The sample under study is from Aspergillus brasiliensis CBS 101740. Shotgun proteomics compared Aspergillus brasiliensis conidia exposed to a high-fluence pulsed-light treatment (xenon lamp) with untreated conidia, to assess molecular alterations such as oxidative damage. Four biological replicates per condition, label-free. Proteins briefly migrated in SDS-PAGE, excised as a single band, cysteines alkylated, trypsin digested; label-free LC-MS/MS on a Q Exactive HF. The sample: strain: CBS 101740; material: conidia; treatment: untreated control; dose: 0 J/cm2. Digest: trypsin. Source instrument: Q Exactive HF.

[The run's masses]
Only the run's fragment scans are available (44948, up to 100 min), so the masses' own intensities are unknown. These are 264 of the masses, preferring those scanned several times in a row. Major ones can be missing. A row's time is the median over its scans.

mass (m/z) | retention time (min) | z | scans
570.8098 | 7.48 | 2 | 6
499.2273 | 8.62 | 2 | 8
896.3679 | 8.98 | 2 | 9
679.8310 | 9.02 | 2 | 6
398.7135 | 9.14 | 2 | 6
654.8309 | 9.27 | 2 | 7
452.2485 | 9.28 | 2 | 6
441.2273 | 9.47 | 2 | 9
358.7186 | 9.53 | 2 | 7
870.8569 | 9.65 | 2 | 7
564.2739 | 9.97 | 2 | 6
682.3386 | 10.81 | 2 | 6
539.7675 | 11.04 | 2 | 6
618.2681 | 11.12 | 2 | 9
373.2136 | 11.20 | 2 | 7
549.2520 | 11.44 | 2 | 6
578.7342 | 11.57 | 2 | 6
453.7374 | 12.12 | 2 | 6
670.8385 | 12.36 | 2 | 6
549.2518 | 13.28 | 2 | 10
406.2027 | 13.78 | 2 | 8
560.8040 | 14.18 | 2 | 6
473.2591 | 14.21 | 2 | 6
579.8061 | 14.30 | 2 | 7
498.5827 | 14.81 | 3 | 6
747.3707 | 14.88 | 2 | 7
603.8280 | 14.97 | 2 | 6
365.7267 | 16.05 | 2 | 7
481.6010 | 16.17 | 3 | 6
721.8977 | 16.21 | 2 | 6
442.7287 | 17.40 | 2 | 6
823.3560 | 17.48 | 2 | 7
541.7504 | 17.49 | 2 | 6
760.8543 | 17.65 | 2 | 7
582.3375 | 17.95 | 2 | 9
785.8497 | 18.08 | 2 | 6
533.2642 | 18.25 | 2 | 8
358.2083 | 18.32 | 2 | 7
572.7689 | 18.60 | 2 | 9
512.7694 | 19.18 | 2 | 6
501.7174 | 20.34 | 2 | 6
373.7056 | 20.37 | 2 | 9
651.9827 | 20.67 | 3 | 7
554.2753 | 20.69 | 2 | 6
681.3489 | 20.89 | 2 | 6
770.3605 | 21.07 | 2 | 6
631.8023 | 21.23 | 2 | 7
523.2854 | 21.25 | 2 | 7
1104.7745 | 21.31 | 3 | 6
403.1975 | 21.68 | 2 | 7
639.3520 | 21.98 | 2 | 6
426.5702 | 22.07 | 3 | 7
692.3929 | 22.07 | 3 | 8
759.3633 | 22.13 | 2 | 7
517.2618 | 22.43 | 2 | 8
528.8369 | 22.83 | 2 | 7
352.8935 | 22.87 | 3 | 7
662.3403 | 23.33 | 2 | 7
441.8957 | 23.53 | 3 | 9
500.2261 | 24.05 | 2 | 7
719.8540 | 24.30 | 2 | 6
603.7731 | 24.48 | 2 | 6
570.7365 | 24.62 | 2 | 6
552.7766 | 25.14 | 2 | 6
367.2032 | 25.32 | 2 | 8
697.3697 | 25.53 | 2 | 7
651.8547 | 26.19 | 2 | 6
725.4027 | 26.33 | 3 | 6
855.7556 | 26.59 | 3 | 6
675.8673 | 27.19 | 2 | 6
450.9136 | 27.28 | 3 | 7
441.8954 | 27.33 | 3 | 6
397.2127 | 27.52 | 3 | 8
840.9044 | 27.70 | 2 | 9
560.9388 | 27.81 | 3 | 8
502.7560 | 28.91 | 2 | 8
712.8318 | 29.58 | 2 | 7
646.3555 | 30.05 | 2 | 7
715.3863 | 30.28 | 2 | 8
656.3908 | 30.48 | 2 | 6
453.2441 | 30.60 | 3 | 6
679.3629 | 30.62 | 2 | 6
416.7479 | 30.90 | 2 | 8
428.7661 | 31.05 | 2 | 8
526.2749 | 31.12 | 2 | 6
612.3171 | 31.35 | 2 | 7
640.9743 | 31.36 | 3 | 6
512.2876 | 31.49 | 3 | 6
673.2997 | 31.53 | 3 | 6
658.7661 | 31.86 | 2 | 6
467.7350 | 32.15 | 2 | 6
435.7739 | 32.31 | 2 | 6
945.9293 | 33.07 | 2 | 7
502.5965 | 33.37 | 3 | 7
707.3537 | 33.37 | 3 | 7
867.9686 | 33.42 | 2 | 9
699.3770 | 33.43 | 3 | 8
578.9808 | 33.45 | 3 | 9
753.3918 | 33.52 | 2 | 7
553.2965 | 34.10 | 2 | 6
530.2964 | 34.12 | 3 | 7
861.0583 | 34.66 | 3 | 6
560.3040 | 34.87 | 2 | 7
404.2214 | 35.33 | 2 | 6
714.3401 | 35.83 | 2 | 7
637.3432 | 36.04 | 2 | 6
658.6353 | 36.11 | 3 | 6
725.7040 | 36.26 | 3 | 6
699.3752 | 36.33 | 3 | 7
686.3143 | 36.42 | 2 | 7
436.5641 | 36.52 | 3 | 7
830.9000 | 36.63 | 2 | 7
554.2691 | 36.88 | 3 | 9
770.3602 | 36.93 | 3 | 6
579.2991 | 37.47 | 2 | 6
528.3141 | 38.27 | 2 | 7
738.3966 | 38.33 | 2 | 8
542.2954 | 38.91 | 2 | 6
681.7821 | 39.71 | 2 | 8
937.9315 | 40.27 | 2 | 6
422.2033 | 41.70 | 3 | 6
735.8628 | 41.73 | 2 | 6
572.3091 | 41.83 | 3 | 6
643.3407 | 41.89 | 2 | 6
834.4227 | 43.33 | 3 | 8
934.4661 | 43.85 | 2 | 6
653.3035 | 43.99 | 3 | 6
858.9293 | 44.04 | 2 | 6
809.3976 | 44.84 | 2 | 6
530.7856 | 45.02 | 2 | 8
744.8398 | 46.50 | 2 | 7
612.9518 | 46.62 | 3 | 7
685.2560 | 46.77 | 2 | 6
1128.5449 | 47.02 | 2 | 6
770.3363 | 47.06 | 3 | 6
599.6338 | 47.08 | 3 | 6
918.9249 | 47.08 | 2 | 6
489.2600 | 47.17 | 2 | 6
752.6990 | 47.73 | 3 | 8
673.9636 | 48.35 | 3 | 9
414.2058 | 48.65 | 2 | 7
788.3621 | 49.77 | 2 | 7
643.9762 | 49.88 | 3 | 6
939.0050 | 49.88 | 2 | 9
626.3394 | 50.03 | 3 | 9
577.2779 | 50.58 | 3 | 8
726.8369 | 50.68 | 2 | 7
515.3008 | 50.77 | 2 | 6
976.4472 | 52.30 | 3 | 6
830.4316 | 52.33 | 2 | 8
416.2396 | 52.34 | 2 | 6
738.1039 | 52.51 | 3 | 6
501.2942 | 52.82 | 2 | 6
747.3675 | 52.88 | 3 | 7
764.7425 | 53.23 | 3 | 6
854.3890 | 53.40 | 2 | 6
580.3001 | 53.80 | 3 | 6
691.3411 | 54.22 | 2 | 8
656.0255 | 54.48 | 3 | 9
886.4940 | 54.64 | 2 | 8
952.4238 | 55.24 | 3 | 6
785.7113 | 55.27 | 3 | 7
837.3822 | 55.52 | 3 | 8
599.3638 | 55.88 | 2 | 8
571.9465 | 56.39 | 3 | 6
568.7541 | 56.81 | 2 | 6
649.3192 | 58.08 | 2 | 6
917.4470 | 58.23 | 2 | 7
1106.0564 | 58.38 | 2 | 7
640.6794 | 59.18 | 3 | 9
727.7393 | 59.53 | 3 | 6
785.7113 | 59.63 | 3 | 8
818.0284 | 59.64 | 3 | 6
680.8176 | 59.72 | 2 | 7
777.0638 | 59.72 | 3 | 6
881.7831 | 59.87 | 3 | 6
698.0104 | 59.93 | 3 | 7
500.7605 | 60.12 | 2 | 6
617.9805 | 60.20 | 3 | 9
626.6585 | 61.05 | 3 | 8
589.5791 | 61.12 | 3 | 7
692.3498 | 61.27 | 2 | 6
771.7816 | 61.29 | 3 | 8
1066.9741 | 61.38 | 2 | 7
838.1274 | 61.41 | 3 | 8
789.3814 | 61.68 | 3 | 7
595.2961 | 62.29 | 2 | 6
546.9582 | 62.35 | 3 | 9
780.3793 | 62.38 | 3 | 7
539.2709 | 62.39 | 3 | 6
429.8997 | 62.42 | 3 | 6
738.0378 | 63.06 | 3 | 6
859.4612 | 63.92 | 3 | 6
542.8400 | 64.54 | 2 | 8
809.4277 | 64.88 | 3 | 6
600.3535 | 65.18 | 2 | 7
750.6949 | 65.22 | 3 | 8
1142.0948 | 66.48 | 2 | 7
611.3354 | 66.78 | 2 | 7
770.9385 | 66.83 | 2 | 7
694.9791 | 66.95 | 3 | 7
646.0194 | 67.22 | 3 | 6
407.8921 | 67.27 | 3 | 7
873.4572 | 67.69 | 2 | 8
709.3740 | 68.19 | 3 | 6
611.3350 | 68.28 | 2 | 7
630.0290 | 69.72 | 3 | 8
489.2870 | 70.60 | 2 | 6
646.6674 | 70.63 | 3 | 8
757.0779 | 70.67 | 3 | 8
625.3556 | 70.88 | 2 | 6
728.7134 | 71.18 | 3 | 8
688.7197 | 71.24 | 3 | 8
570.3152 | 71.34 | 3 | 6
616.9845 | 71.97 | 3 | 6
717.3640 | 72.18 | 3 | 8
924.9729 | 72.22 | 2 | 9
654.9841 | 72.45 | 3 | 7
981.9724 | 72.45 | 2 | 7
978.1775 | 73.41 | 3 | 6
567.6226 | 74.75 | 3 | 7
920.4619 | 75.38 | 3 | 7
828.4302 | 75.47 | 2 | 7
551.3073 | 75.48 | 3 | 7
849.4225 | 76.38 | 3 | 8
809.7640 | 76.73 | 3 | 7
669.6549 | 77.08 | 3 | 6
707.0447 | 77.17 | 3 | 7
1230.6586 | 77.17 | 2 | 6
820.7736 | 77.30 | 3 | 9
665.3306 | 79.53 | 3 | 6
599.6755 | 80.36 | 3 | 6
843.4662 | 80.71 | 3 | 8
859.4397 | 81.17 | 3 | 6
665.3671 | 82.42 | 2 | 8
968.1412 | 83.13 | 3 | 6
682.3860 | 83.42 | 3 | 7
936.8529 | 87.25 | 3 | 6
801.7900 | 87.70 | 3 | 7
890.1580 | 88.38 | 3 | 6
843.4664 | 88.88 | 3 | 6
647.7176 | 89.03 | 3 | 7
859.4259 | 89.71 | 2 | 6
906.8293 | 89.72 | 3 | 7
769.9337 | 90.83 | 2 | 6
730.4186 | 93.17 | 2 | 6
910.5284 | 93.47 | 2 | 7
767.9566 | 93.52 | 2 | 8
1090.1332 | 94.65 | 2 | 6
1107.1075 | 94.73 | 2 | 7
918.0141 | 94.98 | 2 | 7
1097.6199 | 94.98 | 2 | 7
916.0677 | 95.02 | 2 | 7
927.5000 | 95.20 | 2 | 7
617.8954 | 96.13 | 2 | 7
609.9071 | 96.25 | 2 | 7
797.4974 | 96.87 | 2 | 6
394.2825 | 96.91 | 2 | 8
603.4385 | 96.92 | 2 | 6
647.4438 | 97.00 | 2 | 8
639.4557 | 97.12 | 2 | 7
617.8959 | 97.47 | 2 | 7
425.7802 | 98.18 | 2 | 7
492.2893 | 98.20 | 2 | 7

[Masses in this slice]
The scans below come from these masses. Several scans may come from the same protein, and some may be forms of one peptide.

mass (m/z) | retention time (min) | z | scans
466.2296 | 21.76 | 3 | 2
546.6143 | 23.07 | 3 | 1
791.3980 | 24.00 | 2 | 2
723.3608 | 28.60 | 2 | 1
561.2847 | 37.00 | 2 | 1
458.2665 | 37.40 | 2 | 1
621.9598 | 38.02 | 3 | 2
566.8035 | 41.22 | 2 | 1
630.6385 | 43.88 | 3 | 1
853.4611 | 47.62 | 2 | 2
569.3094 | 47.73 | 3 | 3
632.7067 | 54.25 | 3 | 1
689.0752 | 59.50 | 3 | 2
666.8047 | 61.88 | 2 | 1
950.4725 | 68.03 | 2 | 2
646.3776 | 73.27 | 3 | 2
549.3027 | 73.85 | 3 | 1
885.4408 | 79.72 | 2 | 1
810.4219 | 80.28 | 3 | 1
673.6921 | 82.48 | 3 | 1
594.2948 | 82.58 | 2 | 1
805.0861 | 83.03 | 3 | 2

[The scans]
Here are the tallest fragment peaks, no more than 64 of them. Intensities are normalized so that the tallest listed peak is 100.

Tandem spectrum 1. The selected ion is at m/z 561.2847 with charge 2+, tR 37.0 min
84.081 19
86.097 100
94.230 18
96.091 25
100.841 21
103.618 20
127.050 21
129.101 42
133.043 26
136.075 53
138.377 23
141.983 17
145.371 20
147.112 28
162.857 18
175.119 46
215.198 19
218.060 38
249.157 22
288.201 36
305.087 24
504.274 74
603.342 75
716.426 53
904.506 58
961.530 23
What each peak is: 175.119 y1 | 288.201 y2 | 504.274 y4 | 603.342 y5 | 716.426 y6 | 904.506 y8 | 961.530 y9 | 218.060 b2 | 305.087 b3 | 133.043 a1 | 86.097 immonium L/I
Interpretation: C(+57.02)GSTLVSELR [0.99]

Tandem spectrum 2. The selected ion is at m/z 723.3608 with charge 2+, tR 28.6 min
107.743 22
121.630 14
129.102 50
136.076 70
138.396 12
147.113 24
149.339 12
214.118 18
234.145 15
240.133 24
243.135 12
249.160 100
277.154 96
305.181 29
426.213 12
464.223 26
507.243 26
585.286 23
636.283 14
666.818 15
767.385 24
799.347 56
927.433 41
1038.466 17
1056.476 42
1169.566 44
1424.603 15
What each peak is: 147.113 y1 | 234.145 y2 | 305.181 y3 | 507.243 y5 | 636.283 y6 | 799.347 y7 | 927.433 y8 | 464.223 y8^2 | 1056.476 y9 | 1169.566 y10 | 585.286 y10^2 | 666.818 y11^2 | 277.154 b2 | 129.102 y1-H2O | 1038.466 y9-H2O | 249.160 a2 | 243.135 internal IE | 136.076 immonium Y
Interpretation: LYIEKYESDASK [0.99]

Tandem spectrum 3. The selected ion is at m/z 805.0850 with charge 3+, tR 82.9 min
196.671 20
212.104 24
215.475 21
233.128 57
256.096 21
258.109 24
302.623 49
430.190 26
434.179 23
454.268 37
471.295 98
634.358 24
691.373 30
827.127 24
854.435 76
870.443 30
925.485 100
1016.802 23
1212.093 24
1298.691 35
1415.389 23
What each peak is: 471.295 y4 | 634.358 y5 | 691.373 y6 | 854.435 y7 | 925.485 y8 | 1298.691 y11 | 430.190 b4 | 454.268 y4-NH3 | 870.443 b8-H2O | 212.104 internal NP | 258.109 internal QE
Interpretation: ATQEMLTIINPYIAYGYPNLK [0.90]

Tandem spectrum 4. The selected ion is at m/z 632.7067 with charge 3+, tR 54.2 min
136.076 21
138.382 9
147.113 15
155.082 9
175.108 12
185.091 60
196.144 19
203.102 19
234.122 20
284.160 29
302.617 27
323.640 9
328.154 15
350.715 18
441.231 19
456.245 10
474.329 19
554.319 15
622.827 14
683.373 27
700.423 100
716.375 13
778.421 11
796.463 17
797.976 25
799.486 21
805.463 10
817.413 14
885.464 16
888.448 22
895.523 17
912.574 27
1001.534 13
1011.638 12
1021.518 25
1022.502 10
What each peak is: 147.113 y1 | 474.329 y4 | 700.423 y6 | 350.715 y6^2 | 799.486 y7 | 912.574 y8 | 1011.638 y9 | 797.976 y14^2 | 203.102 b2 | 885.464 b8 | 185.091 b2-H2O | 284.160 b3-H2O | 175.108 a2 | 441.231 internal PETL | 456.245 internal PTKE | 554.319 internal PETLL | 683.373 internal PTKEQV
Interpretation: TTVPTKEQVLVPETLLK [0.99]

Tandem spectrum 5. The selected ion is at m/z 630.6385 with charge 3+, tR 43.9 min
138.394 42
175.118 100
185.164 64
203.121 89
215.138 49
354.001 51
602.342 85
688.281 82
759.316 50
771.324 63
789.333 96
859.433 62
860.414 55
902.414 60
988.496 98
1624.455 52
What each peak is: 175.118 y1 | 602.342 y5 | 859.433 y7 | 988.496 y8 | 688.281 b6 | 789.333 b7 | 902.414 b8 | 771.324 b7-H2O | 215.138 internal TI
Interpretation: RGETDETIEEQGWLAR [0.90]

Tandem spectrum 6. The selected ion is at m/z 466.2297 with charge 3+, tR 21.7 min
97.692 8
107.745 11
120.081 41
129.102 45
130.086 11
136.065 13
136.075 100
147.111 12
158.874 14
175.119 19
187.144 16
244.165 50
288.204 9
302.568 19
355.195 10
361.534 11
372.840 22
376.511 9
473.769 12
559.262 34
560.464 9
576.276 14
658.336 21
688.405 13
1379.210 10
What each peak is: 147.111 y1 | 244.165 y2 | 559.262 y5 | 658.336 y6 | 576.276 b5 | 129.102 y1-H2O | 130.086 y1-NH3 | 355.195 y3-H2O | 120.081 immonium F | 136.075 immonium Y
Interpretation: KEGNFYVADEPK [0.90]

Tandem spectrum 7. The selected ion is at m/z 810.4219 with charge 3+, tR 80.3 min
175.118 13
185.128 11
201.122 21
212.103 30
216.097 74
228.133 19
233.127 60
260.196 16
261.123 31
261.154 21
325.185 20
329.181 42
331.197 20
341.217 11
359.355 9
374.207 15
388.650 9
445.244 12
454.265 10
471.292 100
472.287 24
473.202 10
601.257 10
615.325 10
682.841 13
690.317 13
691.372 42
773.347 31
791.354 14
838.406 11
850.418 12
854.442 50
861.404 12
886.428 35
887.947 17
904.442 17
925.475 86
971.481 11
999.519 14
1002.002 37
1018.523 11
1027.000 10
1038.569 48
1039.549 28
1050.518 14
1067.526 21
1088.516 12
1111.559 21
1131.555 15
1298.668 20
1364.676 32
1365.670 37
Against scan 3, the neutral mass is about 16.01 Da heavier. Recurring here: that scan's y4, y6, y7, y8 and y11.
What each peak is: 260.196 y2 | 471.292 y4 | 691.372 y6 | 854.442 y7 | 925.475 y8 | 1038.569 y9 | 1298.668 y11 | 690.317 b6 | 791.354 b7 | 904.442 b8 | 1131.555 b10 | 454.265 y4-NH3 | 773.347 b7-H2O | 886.428 b8-H2O | 999.519 b9-H2O | 325.185 internal INP | 341.217 internal IIN | 374.207 internal PYI | 445.244 internal PYIA
Interpretation: ATQEM(+15.99)LTIINPYIAYGYPNLK [0.99]

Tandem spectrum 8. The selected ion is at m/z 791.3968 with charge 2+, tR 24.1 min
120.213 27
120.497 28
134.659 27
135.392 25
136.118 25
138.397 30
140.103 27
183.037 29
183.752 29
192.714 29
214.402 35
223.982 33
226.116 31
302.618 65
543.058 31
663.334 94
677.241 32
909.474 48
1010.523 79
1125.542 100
What each peak is: 663.334 y7 | 909.474 y9 | 1010.523 y10 | 1125.542 y11
Interpretation: VDNKDTFVGSTVSGR [0.90]

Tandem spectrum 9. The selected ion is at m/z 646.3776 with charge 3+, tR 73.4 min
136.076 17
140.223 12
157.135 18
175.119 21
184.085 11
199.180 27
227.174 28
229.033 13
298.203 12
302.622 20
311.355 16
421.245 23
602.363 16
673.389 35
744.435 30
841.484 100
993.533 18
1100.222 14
What each peak is: 175.119 y1 | 602.363 y5 | 673.389 y6 | 744.435 y7 | 841.484 y8 | 421.245 y8^2 | 227.174 b2 | 199.180 a2
Interpretation: LLVGQNGILSTPAASNLIR [0.90]

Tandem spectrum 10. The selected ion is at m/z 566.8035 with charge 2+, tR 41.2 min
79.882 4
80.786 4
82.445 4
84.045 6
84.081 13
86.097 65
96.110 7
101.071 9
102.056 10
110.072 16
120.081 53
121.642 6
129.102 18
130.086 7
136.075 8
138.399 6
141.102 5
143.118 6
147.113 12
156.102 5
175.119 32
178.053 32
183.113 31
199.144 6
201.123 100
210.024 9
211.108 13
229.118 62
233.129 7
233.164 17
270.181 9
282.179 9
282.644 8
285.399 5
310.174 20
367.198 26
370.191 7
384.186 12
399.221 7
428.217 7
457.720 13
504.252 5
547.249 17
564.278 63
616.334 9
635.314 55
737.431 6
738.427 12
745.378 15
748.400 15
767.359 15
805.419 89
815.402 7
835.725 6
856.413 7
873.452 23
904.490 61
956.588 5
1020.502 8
What each peak is: 175.119 y1 | 564.278 y4 | 635.314 y5 | 748.400 y6 | 805.419 y7 | 904.490 y8 | 229.118 b2 | 547.249 y4-NH3 | 211.108 b2-H2O | 310.174 b3-H2O | 367.198 b4-H2O | 102.056 a1 | 201.123 a2 | 199.144 internal VV | 270.181 internal VGL | 282.179 internal LAP | 84.045 immonium E-H2O | 86.097 immonium L/I | 136.075 immonium Y
Interpretation: EVVGLAPYER [0.99]

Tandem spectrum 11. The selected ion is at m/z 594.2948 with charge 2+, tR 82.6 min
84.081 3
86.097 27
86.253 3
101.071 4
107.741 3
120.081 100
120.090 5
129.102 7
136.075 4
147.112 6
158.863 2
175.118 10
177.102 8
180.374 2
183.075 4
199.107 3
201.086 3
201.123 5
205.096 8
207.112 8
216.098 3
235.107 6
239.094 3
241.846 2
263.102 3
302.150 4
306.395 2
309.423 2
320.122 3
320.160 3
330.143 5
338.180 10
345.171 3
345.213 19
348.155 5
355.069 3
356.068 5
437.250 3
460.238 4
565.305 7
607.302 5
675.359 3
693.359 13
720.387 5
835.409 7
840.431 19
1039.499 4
What each peak is: 175.118 y1 | 338.180 y2 | 437.250 y3 | 565.305 y4 | 693.359 y5 | 840.431 y6 | 201.086 b2 | 348.155 b3 | 183.075 b2-H2O | 330.143 b3-H2O | 320.160 a3 | 207.112 internal SF-CO | 235.107 internal SF | 101.071 immonium Q | 120.081 immonium F | 136.075 immonium Y
Interpretation: (+42.01)-ASFFQQVYR [0.99]

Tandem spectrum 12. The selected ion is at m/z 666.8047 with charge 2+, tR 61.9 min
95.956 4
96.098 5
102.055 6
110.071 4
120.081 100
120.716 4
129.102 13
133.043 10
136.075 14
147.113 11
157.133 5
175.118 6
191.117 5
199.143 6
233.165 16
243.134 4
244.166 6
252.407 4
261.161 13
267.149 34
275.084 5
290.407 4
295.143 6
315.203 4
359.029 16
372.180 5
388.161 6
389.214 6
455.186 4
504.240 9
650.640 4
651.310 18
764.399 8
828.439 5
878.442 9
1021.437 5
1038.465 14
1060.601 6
What each peak is: 147.113 y1 | 389.214 y3 | 504.240 y4 | 651.310 y5 | 764.399 y6 | 878.442 y7 | 1038.465 y8 | 295.143 b2 | 129.102 y1-H2O | 1021.437 y8-NH3 | 267.149 a2 | 233.165 internal LF-CO | 261.161 internal LF | 388.161 internal C(+57.02)NL | 120.081 immonium F | 133.043 immonium C(cam)
Interpretation: FFC(+57.02)NLFDNQK [0.99]

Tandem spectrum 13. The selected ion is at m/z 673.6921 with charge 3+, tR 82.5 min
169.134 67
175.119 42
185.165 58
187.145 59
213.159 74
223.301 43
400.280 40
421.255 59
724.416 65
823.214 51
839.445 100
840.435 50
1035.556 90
What each peak is: 175.119 y1 | 421.255 y3 | 724.416 y6 | 839.445 y7 | 1035.556 y9 | 213.159 b2 | 185.165 a2
Interpretation: VLVGSEGNLDPVDGFVVFR [0.90]

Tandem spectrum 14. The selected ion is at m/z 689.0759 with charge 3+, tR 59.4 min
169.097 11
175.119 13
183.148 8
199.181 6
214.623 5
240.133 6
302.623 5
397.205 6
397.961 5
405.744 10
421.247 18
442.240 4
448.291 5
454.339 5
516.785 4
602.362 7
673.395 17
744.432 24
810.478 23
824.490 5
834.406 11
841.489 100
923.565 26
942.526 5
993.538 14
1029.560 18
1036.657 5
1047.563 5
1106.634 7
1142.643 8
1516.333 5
Compared with scan 9, this peptide measures about 128.09 Da heavier. The peaks in common include scan 9's y1, y5, y6, y7, y8 and y8^2.
What each peak is: 175.119 y1 | 602.362 y5 | 673.395 y6 | 744.432 y7 | 841.489 y8 | 421.247 y8^2 | 942.526 y9 | 1029.560 y10 | 1142.643 y11 | 454.339 b4 | 810.478 b8 | 405.744 b8^2 | 923.565 b9 | 1036.657 b10 | 169.097 internal PA | 240.133 internal PAA
Interpretation: KLLVGQNGILSTPAASNLIR [0.99]

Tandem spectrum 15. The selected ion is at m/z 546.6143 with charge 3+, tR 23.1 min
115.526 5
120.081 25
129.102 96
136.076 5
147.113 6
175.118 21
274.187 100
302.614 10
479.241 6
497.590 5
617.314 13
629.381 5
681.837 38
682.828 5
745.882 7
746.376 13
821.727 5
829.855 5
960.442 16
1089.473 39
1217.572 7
What each peak is: 175.118 y1 | 274.187 y2 | 479.241 y8^2 | 617.314 y10^2 | 681.837 y11^2 | 745.882 y12^2 | 497.590 y12^3 | 682.828 b11^2 | 120.081 immonium F | 136.076 immonium Y
Interpretation: FKEYIGREEPDVR [0.99]

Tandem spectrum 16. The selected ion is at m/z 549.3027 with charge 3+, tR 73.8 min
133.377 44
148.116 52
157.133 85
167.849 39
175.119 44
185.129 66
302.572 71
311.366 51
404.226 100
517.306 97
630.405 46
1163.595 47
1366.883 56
What each peak is: 175.119 y1 | 404.226 y3 | 517.306 y4 | 630.405 y5 | 1163.595 y10 | 185.129 b2 | 157.133 a2
Interpretation: AIVAQFDAAELITQR [0.90]

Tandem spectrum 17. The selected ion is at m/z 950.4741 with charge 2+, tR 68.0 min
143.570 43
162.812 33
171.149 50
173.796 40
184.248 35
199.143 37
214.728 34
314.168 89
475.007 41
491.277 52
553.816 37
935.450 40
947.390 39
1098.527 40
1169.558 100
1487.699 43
What each peak is: 491.277 y5 | 935.450 y9 | 1098.527 y10 | 1169.558 y11 | 1487.699 y14 | 199.143 b2 | 314.168 b3 | 171.149 a2
Interpretation: VVDVGNFAYTDLDGSVTK [0.90]

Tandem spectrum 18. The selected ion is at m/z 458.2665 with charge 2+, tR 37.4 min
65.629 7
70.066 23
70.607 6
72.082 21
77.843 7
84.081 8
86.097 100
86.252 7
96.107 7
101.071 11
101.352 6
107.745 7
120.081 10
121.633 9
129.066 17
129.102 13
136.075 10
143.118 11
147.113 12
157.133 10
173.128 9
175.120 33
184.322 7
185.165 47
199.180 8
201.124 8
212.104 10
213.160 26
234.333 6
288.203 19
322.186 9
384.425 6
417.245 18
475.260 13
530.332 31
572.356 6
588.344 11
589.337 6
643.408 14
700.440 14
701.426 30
What each peak is: 175.120 y1 | 288.203 y2 | 417.245 y3 | 530.332 y4 | 643.408 y5 | 700.440 y6 | 129.066 b2 | 101.071 a2 | 86.097 immonium L/I
Interpretation: AGSGLIEIR [0.99]

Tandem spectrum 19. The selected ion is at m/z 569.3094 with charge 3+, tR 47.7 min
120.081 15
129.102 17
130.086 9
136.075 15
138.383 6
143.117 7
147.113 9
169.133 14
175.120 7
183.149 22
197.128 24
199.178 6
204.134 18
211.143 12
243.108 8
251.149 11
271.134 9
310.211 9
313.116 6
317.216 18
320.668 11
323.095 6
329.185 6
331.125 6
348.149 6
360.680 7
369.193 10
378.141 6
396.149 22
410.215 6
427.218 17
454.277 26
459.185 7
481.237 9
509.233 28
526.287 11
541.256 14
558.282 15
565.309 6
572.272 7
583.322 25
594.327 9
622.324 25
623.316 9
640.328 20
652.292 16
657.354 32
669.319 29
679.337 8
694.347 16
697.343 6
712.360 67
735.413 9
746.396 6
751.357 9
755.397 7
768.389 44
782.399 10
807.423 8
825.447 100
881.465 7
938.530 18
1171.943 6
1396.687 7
What each peak is: 147.113 y1 | 204.134 y2 | 317.216 y3 | 454.277 y4 | 583.322 y5 | 712.360 y6 | 825.447 y7 | 938.530 y8 | 1396.687 y12 | 755.397 y13^2 | 197.128 b2 | 310.211 b3 | 526.287 b5 | 640.328 b6 | 768.389 b7 | 881.465 b8 | 129.102 y1-H2O | 130.086 y1-NH3 | 565.309 y5-H2O | 694.347 y6-H2O | 807.423 y7-H2O | 746.396 y13-H2O^2 | 622.324 b6-H2O | 751.357 b7-NH3 | 169.133 a2 | 183.149 internal PL-CO | 211.143 internal PL | 243.108 internal NQ | 251.149 internal HL | 313.116 internal TDN-H2O | 331.125 internal TDN | 378.141 internal EEH-H2O | 396.149 internal EEH | 427.218 internal PLTD | 459.185 internal TDNQ | 509.233 internal IEEH | 541.256 internal PLTDN | 669.319 internal PLTDNQ
Interpretation: VPLTDNQIIEEHLGK [0.95]

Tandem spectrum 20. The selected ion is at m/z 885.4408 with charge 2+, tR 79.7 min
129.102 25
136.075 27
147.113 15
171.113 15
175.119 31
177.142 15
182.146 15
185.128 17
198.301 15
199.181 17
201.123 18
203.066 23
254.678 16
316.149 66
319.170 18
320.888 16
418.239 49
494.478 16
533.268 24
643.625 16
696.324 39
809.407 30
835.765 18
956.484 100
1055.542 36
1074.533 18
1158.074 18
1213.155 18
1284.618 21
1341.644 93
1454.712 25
What each peak is: 175.119 y1 | 319.170 y3 | 418.239 y4 | 533.268 y5 | 696.324 y6 | 809.407 y7 | 956.484 y8 | 1055.542 y9 | 1284.618 y11 | 1341.644 y12 | 1454.712 y13 | 203.066 b2 | 316.149 b3 | 1074.533 b10 | 171.113 internal IG | 136.075 immonium Y
Interpretation: SDLIGNDVFLYDVGSR [0.99]

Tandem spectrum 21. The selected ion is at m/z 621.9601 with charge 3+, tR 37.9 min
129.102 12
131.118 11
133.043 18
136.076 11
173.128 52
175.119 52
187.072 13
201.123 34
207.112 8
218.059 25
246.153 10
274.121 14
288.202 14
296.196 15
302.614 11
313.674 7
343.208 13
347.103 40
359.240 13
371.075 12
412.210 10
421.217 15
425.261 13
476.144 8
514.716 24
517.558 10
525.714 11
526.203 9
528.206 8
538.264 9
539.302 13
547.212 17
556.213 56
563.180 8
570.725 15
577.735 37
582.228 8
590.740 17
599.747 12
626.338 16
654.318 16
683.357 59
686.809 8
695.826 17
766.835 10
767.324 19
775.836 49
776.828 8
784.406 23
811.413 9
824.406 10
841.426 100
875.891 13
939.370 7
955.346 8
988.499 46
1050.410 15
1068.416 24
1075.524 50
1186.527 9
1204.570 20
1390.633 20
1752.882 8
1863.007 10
What each peak is: 175.119 y1 | 288.202 y2 | 425.261 y3 | 539.302 y4 | 626.338 y5 | 313.674 y5^2 | 683.357 y6 | 784.406 y7 | 841.426 y8 | 421.217 y8^2 | 988.499 y9 | 1075.524 y10 | 538.264 y10^2 | 1204.570 y11 | 1390.633 y13 | 695.826 y13^2 | 775.836 y14^2 | 517.558 y14^3 | 875.891 y16^2 | 201.123 b2 | 824.406 y8-NH3 | 412.210 y8-H2O^2 | 686.809 y13-H2O^2 | 766.835 y14-H2O^2 | 767.324 y14-NH3^2 | 296.196 b3-H2O | 173.128 a2 | 187.072 internal GE | 218.059 internal C(+57.02)G | 274.121 internal IC(+57.02) | 347.103 internal C(+57.02)GE | 476.144 internal C(+57.02)GEE | 133.043 immonium C(cam)
Interpretation: ISIC(+57.02)GEESFGTGSNHIR [0.99]

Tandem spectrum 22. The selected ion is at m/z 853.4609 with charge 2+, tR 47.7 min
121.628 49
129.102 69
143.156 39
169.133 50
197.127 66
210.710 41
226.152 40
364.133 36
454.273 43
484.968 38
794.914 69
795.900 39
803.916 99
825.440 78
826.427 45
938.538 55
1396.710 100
The same neutral mass as scan 19, in a different charge state and at about the same time. The peaks in common include that scan's b2, y4, y7, y8 and y12.
What each peak is: 454.273 y4 | 825.440 y7 | 938.538 y8 | 1396.710 y12 | 803.916 y14^2 | 197.127 b2 | 129.102 y1-H2O | 794.914 y14-H2O^2 | 169.133 a2
Interpretation: VPLTDNQIIEEHLGK [0.90]

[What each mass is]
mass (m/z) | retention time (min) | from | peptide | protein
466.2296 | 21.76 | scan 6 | KEGNFYVADEPK | Ribosomal protein L30 ferredoxin-like fold domain-containing protein (A0A1L9UYV3)
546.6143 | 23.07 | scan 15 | FKEYIGREEPDVR | Phosphoglucomutase (A0A1L9UWS2)
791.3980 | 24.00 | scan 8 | VDNKDTFVGSTVSGR | Phosphoglucomutase (A0A1L9UWS2)
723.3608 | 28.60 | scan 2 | LYIEKYESDASK | Phosphoglucomutase (A0A1L9UWS2)
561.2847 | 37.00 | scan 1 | C(+57.02)GSTLVSELR | Vacuolar protein sorting-associated protein 35 (A0A1L9UJU0)
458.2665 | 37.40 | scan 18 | AGSGLIEIR | Prohibitin (A0A1L9UPT5)
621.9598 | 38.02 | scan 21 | ISIC(+57.02)GEESFGTGSNHIR | Phosphoglucomutase (A0A1L9UWS2)
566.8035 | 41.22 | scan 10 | EVVGLAPYER | 60S ribosomal protein L36 (A0A1L9UI65)
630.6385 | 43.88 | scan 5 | RGETDETIEEQGWLAR | Vacuolar protein sorting-associated protein 35 (A0A1L9UJU0)
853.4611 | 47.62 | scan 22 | VPLTDNQIIEEHLGK | Ribosomal protein L30 ferredoxin-like fold domain-containing protein (A0A1L9UYV3)
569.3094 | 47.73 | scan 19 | VPLTDNQIIEEHLGK | Ribosomal protein L30 ferredoxin-like fold domain-containing protein (A0A1L9UYV3)
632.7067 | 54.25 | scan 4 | TTVPTKEQVLVPETLLK | Ribosomal protein L30 ferredoxin-like fold domain-containing protein (A0A1L9UYV3)
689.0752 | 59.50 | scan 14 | KLLVGQNGILSTPAASNLIR | Phosphoglucomutase (A0A1L9UWS2)
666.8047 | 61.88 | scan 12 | FFC(+57.02)NLFDNQK | Phosphoglucomutase (A0A1L9UWS2)
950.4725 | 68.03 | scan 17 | VVDVGNFAYTDLDGSVTK | Phosphoglucomutase (A0A1L9UWS2)
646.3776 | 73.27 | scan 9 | LLVGQNGILSTPAASNLIR | Phosphoglucomutase (A0A1L9UWS2)
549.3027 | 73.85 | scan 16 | AIVAQFDAAELITQR | Prohibitin (A0A1L9UPT5)
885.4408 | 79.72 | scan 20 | SDLIGNDVFLYDVGSR | Gelsolin-like domain-containing protein (A0A1L9UKH8)
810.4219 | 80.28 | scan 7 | ATQEM(+15.99)LTIINPYIAYGYPNLK | Ribosomal protein L30 ferredoxin-like fold domain-containing protein (A0A1L9UYV3)
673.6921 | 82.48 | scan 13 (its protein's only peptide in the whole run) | VLVGSEGNLDPVDGFVVFR | L-ascorbic acid binding protein (A0A1L9UFU1) (rests on one peptide)
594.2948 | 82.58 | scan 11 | (+42.01)-ASFFQQVYR | Prohibitin (A0A1L9UPT5)
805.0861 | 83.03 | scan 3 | ATQEMLTIINPYIAYGYPNLK | Ribosomal protein L30 ferredoxin-like fold domain-containing protein (A0A1L9UYV3)

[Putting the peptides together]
- Scans 1 and 5: 2 peptides of Vacuolar protein sorting-associated protein 35 (ASPBRDRAFT_43283, A0A1L9UJU0). These scans cover residues 45-54 and 548-563 of its 866 residues.
- Scans 2, 8, 9, 12, 14, 15, 17 and 21: 8 peptides of Phosphoglucomutase (ASPBRDRAFT_26569, A0A1L9UWS2). These scans cover residues 82-101, 351-377, 446-460, 462-479, 509-520 and 542-554 of its 555 residues.
- Scans 3, 4, 6, 7, 19 and 22: 4 peptides of Ribosomal protein L30 ferredoxin-like fold domain-containing protein (ASPBRDRAFT_24561, A0A1L9UYV3). These scans cover residues 6-22, 79-90, 130-150 and 169-183 of its 251 residues.
- Scans 11, 16 and 18: 3 peptides of Prohibitin (ASPBRDRAFT_194502, A0A1L9UPT5). These scans cover residues 2-10, 128-142 and 230-238 of its 279 residues.